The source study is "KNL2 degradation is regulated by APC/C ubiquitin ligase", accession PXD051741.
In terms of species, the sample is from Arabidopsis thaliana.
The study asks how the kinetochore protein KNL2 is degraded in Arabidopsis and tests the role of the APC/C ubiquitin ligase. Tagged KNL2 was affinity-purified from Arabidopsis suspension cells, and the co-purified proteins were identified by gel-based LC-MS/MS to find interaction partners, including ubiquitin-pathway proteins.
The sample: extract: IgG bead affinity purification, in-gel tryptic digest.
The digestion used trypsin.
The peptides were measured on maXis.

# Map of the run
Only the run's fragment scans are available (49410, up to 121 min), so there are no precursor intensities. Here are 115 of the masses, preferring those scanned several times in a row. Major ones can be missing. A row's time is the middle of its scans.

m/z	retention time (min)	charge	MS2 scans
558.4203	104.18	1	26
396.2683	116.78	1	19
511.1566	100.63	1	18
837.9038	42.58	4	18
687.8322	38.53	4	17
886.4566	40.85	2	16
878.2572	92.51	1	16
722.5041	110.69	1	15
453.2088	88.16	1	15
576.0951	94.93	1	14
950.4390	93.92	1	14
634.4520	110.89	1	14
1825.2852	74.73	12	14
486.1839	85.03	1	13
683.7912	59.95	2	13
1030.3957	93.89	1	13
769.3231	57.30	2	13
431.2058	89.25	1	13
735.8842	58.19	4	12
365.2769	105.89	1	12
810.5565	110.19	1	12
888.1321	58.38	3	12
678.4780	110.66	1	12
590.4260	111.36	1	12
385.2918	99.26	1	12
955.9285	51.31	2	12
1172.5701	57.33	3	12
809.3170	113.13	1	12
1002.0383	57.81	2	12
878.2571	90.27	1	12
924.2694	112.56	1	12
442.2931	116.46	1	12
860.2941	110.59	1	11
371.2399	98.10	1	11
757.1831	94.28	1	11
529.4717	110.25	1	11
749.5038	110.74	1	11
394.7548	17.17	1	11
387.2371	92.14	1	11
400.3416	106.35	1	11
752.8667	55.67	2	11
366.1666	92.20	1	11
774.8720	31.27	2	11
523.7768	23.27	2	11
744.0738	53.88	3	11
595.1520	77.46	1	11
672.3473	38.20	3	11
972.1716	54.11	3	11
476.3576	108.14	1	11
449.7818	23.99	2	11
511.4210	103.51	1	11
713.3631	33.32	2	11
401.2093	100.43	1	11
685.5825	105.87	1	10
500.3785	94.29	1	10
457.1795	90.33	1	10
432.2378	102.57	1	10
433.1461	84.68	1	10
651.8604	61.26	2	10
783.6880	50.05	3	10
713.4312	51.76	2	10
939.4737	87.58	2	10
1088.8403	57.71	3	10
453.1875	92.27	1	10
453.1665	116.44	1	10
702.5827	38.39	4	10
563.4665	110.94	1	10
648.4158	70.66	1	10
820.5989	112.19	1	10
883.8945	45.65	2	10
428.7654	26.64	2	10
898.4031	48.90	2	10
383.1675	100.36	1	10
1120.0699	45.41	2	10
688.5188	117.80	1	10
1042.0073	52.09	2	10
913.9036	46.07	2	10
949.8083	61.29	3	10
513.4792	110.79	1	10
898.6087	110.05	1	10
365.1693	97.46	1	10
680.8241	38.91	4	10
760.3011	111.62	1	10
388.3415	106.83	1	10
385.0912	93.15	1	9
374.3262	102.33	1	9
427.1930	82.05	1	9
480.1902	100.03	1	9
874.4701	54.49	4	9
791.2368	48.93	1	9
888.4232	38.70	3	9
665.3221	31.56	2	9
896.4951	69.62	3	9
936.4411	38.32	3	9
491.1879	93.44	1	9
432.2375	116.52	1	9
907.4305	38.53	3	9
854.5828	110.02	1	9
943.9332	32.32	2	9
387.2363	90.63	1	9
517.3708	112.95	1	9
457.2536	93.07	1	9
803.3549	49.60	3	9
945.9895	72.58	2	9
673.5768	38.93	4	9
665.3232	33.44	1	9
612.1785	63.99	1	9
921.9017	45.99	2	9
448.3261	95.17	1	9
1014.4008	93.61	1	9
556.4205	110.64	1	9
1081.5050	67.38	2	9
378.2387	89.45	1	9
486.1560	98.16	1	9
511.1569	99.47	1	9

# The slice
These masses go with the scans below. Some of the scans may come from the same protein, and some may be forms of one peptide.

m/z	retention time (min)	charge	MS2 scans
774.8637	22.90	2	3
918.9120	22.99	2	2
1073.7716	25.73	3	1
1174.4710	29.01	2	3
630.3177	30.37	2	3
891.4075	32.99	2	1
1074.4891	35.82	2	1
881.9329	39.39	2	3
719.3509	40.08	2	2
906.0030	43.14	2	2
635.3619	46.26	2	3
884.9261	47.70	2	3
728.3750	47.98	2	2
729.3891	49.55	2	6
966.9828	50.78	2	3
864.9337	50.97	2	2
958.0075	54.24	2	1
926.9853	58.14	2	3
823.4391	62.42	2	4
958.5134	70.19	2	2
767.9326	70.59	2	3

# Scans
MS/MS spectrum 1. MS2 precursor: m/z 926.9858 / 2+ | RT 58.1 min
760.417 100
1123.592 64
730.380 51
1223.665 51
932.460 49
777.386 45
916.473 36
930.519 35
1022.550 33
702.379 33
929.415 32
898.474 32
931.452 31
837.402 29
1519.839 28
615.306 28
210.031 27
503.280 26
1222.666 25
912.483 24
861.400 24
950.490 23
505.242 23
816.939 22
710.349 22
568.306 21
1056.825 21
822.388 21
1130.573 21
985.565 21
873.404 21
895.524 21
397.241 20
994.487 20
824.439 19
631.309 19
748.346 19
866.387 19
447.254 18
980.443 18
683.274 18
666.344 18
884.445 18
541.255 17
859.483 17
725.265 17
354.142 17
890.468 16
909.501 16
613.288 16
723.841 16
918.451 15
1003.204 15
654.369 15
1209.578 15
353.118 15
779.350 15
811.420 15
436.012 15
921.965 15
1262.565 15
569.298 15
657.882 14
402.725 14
Annotation: y_15++ (760.417), y_11 (1123.592), b_7 (730.380), y_10 (1022.550), a_7 (702.379), y_17++ (898.474), y_15 (1519.839), y_5 (503.280), y_12 (1222.666), internal-PTVV (397.241), b_9 (994.487), b_6 (631.309), y_9 (859.483), b_6-H2O (613.288)
Proposed peptide: GFEPTVVTYGSVIDGLAK
Probability correct: 90%
Source protein: Pentatricopeptide repeat-containing protein At3g06920 (At3g06920, Q9M907)

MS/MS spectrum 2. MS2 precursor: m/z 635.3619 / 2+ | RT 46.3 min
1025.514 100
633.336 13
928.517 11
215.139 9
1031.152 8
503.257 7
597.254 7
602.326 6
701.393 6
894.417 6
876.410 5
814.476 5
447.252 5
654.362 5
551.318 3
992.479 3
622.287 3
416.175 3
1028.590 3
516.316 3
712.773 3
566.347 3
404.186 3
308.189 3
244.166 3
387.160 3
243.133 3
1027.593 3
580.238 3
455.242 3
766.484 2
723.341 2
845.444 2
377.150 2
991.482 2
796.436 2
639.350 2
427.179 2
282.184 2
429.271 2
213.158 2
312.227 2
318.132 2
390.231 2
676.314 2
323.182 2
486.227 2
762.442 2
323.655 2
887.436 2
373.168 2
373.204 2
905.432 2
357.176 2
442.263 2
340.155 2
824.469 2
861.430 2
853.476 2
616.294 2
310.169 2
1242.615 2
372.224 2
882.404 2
Annotation: y_9 (928.517), a_2 (215.139), y_5 (503.257), y_6 (602.326), y_7 (701.393), y_8 (814.476), b_5-H2O (551.318), y_10 iso1 (1028.590), y_4 (404.186), y_4-NH3 (387.160), b_2 (243.133), y_10 (1027.593), y_5-NH3 (486.227)
Proposed peptide: ELVNLVVVGGDR
Probability correct: 99%
Source protein: Sucrose synthase 4 (SUS4, Q9LXL5)

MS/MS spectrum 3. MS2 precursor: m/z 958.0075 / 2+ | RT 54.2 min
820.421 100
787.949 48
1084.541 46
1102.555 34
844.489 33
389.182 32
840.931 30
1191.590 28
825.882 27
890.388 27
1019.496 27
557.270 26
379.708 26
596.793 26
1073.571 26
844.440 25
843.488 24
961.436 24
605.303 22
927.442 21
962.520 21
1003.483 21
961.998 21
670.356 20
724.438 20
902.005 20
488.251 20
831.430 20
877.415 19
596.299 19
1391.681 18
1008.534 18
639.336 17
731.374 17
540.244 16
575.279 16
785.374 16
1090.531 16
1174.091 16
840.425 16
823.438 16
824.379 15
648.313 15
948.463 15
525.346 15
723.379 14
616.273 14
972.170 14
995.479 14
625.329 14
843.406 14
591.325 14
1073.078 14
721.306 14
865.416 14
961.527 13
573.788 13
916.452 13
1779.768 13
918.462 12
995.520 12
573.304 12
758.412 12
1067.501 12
Annotation: y_12 (1191.590), y_10 (1019.496), b_8 (724.438), y_8 (877.415), y_12++ (596.299), y_11 (1090.531), y_9 (948.463), b_5 (525.346)
Proposed peptide: GIIQLGAATAAALDESQSAK
Probability correct: 90%
Source protein: Sec1 family domain-containing protein MIP3 (MIP3, F4IP69)

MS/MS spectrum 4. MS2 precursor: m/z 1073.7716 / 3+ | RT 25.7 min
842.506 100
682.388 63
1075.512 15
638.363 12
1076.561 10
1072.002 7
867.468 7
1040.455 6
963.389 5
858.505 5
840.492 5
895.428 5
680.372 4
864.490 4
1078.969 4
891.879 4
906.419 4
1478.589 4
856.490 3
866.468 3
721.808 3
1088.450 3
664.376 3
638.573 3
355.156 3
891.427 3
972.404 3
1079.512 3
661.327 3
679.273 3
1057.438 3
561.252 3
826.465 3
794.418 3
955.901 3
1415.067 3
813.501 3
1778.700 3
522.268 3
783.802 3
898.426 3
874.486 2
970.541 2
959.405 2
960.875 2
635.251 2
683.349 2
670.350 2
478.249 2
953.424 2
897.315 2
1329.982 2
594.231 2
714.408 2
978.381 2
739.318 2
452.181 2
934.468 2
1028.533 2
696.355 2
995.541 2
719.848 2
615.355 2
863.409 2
Annotation: b_28++ (1478.589), b_14++ (721.808), b_11 (1088.450), y_6 (561.252), b_10 (959.405)
Proposed peptide: GGEQADEGKSEPEQPASDEPM(+15.99)ETENPAEGST
Probability correct: 60%
Close rivals: other (prob. 40%)
Source protein: a variant or close relative of Heat shock 70 kDa protein 14 (HSP70-14, Q9S7C0), if the peptide is right

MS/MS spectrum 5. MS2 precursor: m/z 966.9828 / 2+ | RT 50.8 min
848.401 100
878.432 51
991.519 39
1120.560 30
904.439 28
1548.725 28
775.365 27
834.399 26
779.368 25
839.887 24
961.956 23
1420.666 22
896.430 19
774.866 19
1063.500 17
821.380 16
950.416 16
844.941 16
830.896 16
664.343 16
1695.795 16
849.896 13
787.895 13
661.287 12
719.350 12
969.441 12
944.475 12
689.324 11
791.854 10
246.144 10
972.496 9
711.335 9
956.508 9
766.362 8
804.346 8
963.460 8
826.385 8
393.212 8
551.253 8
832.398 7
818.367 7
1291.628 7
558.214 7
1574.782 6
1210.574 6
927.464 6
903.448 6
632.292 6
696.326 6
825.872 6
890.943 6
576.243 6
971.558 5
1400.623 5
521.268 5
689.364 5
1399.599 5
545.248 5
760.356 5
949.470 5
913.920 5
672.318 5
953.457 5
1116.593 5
Annotation: y_14++ (787.895), y_5 (661.287), y_8 (944.475), b_8-H2O (711.335), y_14 (1574.782), y_6 (760.356)
Proposed peptide: LASSPDGTFLLAVDEQNR
Probability correct: 60%
Close rivals: other (prob. 40%)
Source protein: Periodic tryptophan protein 2 (PWP2, Q8VYZ5), if the peptide is right

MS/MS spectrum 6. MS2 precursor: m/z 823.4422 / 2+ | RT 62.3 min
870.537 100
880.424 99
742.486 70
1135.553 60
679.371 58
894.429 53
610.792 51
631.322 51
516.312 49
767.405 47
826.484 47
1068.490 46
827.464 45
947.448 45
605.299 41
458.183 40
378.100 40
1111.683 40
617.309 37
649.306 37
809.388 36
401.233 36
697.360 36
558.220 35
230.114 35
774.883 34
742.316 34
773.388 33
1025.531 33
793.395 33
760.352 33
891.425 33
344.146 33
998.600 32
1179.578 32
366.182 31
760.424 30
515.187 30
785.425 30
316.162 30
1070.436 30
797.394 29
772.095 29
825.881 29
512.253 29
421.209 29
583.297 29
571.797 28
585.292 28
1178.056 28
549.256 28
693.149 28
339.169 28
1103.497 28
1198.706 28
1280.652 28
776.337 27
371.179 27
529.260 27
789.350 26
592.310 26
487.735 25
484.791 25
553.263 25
Annotation: y_7 (870.537), y_6 (742.486), y_4 (516.312), y_9 (1111.683), y_8 (998.600), y_10 (1198.706), b_8 (776.337)
Proposed peptide: SGSSESLQQLIDIIR
Probability correct: 90%
Source protein: Transcription regulator (NOT1, F4HVV6)

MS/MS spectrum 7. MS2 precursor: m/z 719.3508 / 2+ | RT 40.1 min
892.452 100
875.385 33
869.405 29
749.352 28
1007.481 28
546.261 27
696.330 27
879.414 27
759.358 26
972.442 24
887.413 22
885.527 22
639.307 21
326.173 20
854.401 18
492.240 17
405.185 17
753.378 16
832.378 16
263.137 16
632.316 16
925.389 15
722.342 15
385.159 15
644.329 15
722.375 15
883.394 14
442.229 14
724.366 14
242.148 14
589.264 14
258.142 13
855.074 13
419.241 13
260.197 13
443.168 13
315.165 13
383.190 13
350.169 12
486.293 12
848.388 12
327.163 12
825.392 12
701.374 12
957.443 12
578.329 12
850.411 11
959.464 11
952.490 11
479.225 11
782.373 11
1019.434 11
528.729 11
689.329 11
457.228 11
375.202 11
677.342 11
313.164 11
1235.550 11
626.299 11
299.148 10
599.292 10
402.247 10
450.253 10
Annotation: y_9 (892.452), y_10 (1007.481), b_5 (546.261), y_7 (696.330), y_6 (639.307), internal-PID (326.173), y_5 (492.240), b_7-H2O (724.366), internal-GPID (383.190)
Proposed peptide: YGPIDPVGFGSNSK
Probability correct: 90%
Source protein: non-specific serine/threonine protein kinase (Q8RY37)

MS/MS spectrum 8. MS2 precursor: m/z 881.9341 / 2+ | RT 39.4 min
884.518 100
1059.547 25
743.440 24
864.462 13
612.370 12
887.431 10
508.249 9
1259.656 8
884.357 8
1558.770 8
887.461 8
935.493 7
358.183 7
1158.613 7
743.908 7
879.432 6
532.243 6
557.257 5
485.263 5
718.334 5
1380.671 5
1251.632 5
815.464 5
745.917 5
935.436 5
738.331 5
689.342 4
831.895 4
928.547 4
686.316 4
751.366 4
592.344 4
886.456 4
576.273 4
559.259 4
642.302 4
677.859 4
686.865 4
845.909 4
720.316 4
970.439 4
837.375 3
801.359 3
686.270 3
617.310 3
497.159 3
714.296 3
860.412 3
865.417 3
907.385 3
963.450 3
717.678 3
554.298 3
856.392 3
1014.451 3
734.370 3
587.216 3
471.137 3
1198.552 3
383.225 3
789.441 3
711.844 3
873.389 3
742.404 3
Annotation: y_10 (1059.547), y_6 (612.370), y_12 (1259.656), y_15-H2O (1558.770), y_11 (1158.613), b_7-H2O (686.316), b_8-NH3 (801.359), y_7-NH3 (742.404)
Proposed peptide: EGAVM(+15.99)TVNGEFPGPTIK
Probability correct: 90%
Source protein: L-ascorbate oxidase (AN1_LOCUS22906, A0A654G353)

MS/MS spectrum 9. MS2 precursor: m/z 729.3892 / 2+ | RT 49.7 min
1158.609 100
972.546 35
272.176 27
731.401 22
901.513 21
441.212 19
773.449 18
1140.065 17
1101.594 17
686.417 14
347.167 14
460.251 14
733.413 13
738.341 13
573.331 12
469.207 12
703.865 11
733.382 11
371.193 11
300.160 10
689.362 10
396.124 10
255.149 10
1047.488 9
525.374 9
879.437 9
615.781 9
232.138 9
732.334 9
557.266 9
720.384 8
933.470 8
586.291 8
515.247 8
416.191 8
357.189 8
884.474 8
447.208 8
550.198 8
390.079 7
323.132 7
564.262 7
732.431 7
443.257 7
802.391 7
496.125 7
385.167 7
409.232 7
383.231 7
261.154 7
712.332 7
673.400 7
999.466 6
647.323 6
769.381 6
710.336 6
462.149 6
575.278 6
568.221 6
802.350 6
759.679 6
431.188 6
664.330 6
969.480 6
Annotation: y_11 (1158.609), y_9 (972.546), a_2 (272.176), y_8 (901.513), y_7 (773.449), y_10 (1101.594), y_6 (686.417), y_3 (347.167), y_4 (460.251), y_5 (573.331), internal-IGEA (371.193), y_2 (232.138), b_5 (557.266), prec-H2O++ (720.384), b_3 (357.189), y_8-NH3 (884.474)
Proposed peptide: WIGEAQSILIN(+0.98)GR
Probability correct: 98%
Source protein: L-ascorbate oxidase (AN1_LOCUS22906, A0A654G353)

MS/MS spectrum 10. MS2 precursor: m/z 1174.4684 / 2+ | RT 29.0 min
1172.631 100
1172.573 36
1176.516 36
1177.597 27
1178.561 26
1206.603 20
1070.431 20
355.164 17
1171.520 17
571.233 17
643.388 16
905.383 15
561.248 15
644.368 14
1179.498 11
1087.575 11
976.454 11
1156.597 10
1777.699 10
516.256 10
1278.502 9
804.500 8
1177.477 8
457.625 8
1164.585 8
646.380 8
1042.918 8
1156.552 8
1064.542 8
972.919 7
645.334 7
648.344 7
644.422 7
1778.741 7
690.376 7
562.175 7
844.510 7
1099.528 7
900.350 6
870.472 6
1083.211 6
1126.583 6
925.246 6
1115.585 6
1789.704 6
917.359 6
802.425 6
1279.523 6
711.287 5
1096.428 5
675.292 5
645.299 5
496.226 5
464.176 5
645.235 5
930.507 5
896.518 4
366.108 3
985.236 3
Annotation: b_10 (1070.431), b_5 (571.233), y_9 (905.383), y_6 (561.248), y_17 (1777.699), y_12 (1278.502), y_7 (675.292)
Proposed peptide: SEPEQPASDEPM(+15.99)ETENPAEGST
Probability correct: 60%
Close rivals: other (prob. 40%)
Source protein: a variant or close relative of Heat shock 70 kDa protein 14 (HSP70-14, Q9S7C0), if the peptide is right

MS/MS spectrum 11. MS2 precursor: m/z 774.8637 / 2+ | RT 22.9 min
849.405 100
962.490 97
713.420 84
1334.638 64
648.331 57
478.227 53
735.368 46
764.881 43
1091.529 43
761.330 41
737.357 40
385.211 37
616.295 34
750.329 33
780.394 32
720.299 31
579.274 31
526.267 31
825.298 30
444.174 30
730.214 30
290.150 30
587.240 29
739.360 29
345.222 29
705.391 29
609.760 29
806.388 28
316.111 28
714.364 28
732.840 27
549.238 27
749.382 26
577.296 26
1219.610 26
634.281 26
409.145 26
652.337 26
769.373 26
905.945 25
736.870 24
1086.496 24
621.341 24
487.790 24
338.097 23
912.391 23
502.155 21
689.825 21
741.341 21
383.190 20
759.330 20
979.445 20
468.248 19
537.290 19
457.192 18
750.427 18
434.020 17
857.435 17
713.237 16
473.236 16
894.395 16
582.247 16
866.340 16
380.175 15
Annotation: y_8 (849.405), y_9 (962.490), y_6 (648.331), y_4 (478.227), y_7 (735.368), y_10 (1091.529), y_2 (290.150), b_5 (587.240), y_11 (1219.610), y_9-NH3++ (473.236)
Proposed peptide: SQNQELNSGLTSDR
Probability correct: 99%
Source protein: Calmodulin-binding transcription activator 3 (CAMTA3, Q8GSA7)

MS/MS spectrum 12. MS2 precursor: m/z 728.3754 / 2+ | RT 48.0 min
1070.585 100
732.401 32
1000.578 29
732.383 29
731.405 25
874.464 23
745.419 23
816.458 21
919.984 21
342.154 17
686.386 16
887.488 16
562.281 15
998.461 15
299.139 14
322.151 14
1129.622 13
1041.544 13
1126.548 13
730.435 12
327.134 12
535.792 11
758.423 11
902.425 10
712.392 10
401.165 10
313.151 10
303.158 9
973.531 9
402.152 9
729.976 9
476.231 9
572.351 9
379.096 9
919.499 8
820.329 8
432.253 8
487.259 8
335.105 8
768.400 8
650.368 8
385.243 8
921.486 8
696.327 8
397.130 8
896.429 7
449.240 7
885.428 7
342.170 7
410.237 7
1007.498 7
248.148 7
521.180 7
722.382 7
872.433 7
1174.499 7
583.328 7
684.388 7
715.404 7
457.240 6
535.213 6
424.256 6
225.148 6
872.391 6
Annotation: y_10 (1000.578), y_7 (745.419), y_8 (816.458), y_9 (887.488), a_2 (299.139), y_11 (1129.622), b_2 (327.134), y_4 (432.253)
Proposed peptide: YYELAADVVSVAR
Probability correct: 99%
Source protein: Conserved oligomeric Golgi complex subunit 2 (COG2, F4JRR1)

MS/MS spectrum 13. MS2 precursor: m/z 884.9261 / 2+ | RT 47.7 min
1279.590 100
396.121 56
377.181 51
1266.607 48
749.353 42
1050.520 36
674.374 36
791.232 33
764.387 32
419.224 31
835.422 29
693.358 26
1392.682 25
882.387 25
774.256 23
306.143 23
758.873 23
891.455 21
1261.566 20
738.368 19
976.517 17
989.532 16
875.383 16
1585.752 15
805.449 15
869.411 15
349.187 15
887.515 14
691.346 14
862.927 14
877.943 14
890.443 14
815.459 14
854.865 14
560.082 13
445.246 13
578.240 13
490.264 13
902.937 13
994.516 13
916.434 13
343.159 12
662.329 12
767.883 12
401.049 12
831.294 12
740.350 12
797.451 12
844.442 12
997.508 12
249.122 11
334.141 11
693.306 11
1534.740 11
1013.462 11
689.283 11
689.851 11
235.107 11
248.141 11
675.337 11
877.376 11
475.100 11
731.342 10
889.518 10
Annotation: y_11 (1279.590), b_4 (377.181), y_9 (1050.520), y_6 (764.387), y_7 (835.422), y_5 (693.358), y_12 (1392.682), b_3 (306.143), y_14-H2O++ (758.873), y_11-H2O (1261.566), a_4 (349.187), b_5 (490.264), internal-IDN (343.159), y_14++ (767.883), y_14 (1534.740), b_2 (235.107), y_5-H2O (675.337)
Proposed peptide: AYAAIDNTNAAEEIFR
Probability correct: 99%
Source protein: Conserved oligomeric Golgi complex subunit 2 (COG2, F4JRR1)

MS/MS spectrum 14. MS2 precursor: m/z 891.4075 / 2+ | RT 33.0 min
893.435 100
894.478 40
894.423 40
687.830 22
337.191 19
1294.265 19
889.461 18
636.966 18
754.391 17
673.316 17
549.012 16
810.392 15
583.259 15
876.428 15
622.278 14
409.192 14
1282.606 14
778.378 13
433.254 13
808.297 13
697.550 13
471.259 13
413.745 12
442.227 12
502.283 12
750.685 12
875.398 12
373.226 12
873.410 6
Annotation: no ion series assigned
Proposed peptide: unassigned

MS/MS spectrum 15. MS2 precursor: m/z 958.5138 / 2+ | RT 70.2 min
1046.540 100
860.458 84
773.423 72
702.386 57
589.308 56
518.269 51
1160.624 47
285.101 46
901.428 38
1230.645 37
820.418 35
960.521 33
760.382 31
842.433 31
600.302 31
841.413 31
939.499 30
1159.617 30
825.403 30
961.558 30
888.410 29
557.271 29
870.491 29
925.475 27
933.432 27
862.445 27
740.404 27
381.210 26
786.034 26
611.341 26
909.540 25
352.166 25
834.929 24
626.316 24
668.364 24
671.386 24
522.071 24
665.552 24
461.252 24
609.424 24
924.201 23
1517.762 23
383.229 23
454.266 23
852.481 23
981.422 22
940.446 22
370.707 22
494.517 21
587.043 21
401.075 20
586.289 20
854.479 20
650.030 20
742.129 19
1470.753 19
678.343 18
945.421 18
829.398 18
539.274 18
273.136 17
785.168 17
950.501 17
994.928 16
Annotation: y_10 (1046.540), y_9 (860.458), y_8 (773.423), y_7 (702.386), y_6 (589.308), y_5 (518.269), y_12 (1230.645), y_9-H2O (842.433), y_11 (1159.617), b_9 (870.491), b_7-H2O (668.364), y_4 (461.252), b_4-H2O (383.229), b_5-H2O (454.266), b_9-H2O (852.481)
Proposed peptide: SLSIADVAIWSALAGTGQR
Probability correct: 99%
Source protein: Glutamate--tRNA ligase, cytoplasmic (At5g26710, O82462)

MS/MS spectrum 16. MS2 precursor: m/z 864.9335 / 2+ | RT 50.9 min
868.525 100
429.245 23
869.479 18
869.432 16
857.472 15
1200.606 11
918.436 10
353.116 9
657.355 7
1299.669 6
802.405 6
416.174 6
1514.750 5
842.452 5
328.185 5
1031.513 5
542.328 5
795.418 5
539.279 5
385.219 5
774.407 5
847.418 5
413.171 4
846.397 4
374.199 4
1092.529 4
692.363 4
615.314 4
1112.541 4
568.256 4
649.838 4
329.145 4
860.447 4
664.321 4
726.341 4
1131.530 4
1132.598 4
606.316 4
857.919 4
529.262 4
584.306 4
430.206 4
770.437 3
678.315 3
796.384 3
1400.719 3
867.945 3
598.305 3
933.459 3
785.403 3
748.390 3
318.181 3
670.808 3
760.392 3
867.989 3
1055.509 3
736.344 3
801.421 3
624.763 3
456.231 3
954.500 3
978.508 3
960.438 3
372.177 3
Annotation: y_4 (429.245), y_8 (857.472), y_11 (1200.606), y_6 (657.355), b_4 (416.174), y_5 (542.328), b_3 (329.145), b_5 (529.262), y_7 (770.437), y_13 (1400.719)
Proposed peptide: VNDSLDDLSLDIPNAK
Probability correct: 99%
Source protein: MA3 DOMAIN-CONTAINING TRANSLATION REGULATORY FACTOR 1 (MRF1, Q94BR1)

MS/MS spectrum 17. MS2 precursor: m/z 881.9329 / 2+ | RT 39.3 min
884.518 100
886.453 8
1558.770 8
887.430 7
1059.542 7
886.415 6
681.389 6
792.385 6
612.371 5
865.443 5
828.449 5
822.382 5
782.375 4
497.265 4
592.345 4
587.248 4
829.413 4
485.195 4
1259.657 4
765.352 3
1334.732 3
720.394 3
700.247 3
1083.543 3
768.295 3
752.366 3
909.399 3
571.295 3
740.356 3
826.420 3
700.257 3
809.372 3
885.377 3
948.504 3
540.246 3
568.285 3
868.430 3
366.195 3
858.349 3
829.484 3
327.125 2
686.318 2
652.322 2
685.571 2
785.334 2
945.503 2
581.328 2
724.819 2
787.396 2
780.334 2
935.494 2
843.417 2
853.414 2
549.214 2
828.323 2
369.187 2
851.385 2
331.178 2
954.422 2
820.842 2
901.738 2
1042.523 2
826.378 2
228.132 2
The same precursor as scan 8 and at about the same time. The peaks in common include scan 8's y_6, y_10 and y_12.
Annotation: y_15-H2O (1558.770), y_10 (1059.542), y_6 (612.371), b_6-H2O (587.248), y_12 (1259.657), y_11-NH3++ (571.295), b_7-H2O (686.318), y_9 (945.503), y_10-NH3 (1042.523)
Proposed peptide: EGAVM(+15.99)TVNGEFPGPTIK
Probability correct: 90%
Source protein: L-ascorbate oxidase (AN1_LOCUS22906, A0A654G353)

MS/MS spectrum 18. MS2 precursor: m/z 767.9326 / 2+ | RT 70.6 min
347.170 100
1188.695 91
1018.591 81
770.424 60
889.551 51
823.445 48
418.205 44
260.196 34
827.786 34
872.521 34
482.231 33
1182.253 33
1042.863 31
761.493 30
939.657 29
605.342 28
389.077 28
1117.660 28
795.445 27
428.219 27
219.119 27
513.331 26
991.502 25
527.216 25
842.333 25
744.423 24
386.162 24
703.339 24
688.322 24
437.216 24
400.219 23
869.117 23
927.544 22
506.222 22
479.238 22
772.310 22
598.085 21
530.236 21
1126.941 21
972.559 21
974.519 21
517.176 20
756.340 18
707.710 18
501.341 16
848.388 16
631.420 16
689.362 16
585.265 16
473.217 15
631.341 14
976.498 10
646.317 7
Annotation: b_3 (347.170), y_10 (1188.695), y_8 (1018.591), y_7 (889.551), b_4 (418.205), y_2 (260.196), y_7-NH3 (872.521), y_6 (761.493), y_9 (1117.660), y_4 (501.341), b_6 (646.317)
Proposed peptide: AFQAVEQFLQILK
Probability correct: 99%
Source protein: Kinase family with ARM repeat domain-containing protein (CTEXP, F4II29)

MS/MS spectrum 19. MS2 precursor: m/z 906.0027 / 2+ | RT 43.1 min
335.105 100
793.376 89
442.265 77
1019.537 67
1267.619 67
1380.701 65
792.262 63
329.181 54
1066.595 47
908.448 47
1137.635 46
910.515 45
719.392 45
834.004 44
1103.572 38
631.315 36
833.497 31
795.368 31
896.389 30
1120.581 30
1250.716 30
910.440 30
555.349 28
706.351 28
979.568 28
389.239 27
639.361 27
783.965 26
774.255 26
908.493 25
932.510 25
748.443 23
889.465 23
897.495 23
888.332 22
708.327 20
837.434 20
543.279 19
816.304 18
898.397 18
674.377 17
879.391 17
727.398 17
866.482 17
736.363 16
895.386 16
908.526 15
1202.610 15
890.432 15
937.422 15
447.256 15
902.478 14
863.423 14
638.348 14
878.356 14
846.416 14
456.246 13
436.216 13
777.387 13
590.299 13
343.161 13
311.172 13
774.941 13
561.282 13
Annotation: y_10 (1066.595), y_11 (1137.635), y_12 (1250.716), y_9 (979.568), y_6 (639.361), prec-NH3++ (897.495), b_6-H2O (543.279), b_7 (674.377), b_8-H2O (727.398), y_8 (866.482), b_6 (561.282)
Proposed peptide: LSSTTALASLNLAVQGHK
Probability correct: 90%
Source protein: L-ascorbate oxidase (AN1_LOCUS22906, A0A654G353)

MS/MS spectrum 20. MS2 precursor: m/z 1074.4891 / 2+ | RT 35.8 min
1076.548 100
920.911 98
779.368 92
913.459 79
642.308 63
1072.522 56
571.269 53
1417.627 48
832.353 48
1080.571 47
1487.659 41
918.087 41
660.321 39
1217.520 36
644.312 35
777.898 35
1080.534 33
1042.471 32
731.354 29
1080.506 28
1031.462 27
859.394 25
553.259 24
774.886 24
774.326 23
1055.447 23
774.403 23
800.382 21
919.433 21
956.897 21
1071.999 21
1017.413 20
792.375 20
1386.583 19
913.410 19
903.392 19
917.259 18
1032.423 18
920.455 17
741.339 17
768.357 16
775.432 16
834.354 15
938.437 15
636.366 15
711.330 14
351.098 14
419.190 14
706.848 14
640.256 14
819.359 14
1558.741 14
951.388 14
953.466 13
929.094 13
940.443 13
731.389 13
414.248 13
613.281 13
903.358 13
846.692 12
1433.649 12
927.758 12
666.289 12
Annotation: b_10-H2O (913.459), b_7-H2O (642.308), b_6-H2O (571.269), y_16 (1417.627), y_10 (832.353), b_7 (660.321), y_14 (1217.520), b_8 (731.354), b_9-H2O (800.382), y_11 (903.392), y_12 (1032.423), y_3 (419.190)
Proposed peptide: (+42.01)-AATTTTAASINAEAGGGGGGAEDR
Probability correct: 90%
Source protein: Exocyst subunit Exo70 family protein (EXO70F1, F4K8Y6)

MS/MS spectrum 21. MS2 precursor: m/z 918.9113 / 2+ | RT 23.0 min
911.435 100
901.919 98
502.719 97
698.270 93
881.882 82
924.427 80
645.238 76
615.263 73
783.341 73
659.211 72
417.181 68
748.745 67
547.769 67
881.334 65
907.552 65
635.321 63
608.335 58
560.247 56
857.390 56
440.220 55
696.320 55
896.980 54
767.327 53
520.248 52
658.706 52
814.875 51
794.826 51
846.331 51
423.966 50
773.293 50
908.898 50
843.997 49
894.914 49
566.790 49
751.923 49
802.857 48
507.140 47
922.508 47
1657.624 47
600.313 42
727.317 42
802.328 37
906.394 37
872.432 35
Annotation: no ion series assigned
Proposed peptide: no peptide assigned

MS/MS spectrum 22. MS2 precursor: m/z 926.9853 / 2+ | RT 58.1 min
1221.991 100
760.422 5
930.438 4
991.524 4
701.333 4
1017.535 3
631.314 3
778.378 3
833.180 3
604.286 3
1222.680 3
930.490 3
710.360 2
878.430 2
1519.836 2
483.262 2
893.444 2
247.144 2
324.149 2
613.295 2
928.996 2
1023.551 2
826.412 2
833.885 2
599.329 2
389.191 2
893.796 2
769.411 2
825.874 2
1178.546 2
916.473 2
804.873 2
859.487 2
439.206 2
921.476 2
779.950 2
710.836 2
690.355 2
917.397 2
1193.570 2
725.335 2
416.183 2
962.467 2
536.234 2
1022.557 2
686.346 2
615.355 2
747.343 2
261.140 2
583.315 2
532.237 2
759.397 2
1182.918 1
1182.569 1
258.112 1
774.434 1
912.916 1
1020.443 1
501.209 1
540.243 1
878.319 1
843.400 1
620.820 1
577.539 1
Same precursor as scan 1 and at about the same time. Recurring here: scan 1's b_6, y_9, y_10, y_12, y_15 and y_15++.
Annotation: y_15++ (760.422), b_6 (631.314), y_12 (1222.680), y_15 (1519.836), b_6-H2O (613.295), y_6-NH3 (599.329), y_9 (859.487), y_10 (1022.557), b_5 (532.237)
Proposed peptide: GFEPTVVTYGSVIDGLAK
Probability correct: 90%
Source protein: Pentatricopeptide repeat-containing protein At3g06920 (At3g06920, Q9M907)

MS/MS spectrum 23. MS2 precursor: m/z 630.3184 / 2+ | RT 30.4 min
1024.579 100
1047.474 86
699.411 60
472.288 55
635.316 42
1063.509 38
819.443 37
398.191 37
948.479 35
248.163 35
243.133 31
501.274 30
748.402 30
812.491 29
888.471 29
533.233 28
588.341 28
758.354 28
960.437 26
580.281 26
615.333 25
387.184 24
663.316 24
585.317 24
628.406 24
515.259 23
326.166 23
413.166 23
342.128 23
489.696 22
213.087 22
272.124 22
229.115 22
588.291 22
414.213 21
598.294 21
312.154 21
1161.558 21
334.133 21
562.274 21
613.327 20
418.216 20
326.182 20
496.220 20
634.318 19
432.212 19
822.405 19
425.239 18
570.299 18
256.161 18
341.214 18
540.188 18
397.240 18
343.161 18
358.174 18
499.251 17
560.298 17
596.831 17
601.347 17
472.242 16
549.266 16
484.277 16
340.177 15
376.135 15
Annotation: y_6 (635.316), y_10 (1063.509), y_8 (819.443), y_9 (948.479), y_2 (248.163), y_7 (748.402), b_3 (312.154)
Proposed peptide: VPDEALGC(+57.02)GLTK
Probability correct: 90%
Source protein: L-ascorbate oxidase (AN1_LOCUS22906, A0A654G353)

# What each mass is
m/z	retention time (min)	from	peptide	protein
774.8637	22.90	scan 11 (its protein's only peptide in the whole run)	SQNQELNSGLTSDR	CAMTA3 (rests on one peptide)
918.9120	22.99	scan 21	unknown	-
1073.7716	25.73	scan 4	GGEQADEGKSEPEQPASDEPM(+15.99)ETENPAEGST (uncertain)	a variant or close relative of HSP70-14, if the peptide is right
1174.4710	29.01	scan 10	SEPEQPASDEPM(+15.99)ETENPAEGST (uncertain)	a variant or close relative of HSP70-14, if the peptide is right
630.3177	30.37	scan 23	VPDEALGC(+57.02)GLTK	L-ascorbate oxidase (A0A654G353)
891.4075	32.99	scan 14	unknown	-
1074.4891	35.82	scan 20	(+42.01)-AATTTTAASINAEAGGGGGGAEDR	EXO70F1
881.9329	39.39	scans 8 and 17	EGAVM(+15.99)TVNGEFPGPTIK	L-ascorbate oxidase (A0A654G353)
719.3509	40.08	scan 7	YGPIDPVGFGSNSK	non-specific serine/threonine protein kinase (Q8RY37)
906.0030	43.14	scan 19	LSSTTALASLNLAVQGHK	L-ascorbate oxidase (A0A654G353)
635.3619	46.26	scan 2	ELVNLVVVGGDR	SUS4
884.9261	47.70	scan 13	AYAAIDNTNAAEEIFR	COG2
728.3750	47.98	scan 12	YYELAADVVSVAR	COG2
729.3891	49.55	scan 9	WIGEAQSILIN(+0.98)GR	L-ascorbate oxidase (A0A654G353)
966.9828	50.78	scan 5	LASSPDGTFLLAVDEQNR (uncertain)	PWP2, if the peptide is right
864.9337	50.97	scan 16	VNDSLDDLSLDIPNAK	MRF1
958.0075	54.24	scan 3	GIIQLGAATAAALDESQSAK	MIP3
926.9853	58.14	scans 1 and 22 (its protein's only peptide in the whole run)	GFEPTVVTYGSVIDGLAK	At3g06920 (rests on one peptide)
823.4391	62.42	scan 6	SGSSESLQQLIDIIR	NOT1
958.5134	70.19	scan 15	SLSIADVAIWSALAGTGQR	At5g26710
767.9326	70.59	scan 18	AFQAVEQFLQILK	CTEXP

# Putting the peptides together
- Scans 8, 9, 17, 19 and 23: 4 peptides of L-ascorbate oxidase (AN1_LOCUS22906, A0A654G353). These scans cover residues 57-73, 199-211, 256-273 and 570-581 of its 590 residues.
- Scans 12 and 13: 2 peptides of Conserved oligomeric Golgi complex subunit 2 (COG2, F4JRR1). These scans cover residues 270-285 and 664-676 of its 756 residues.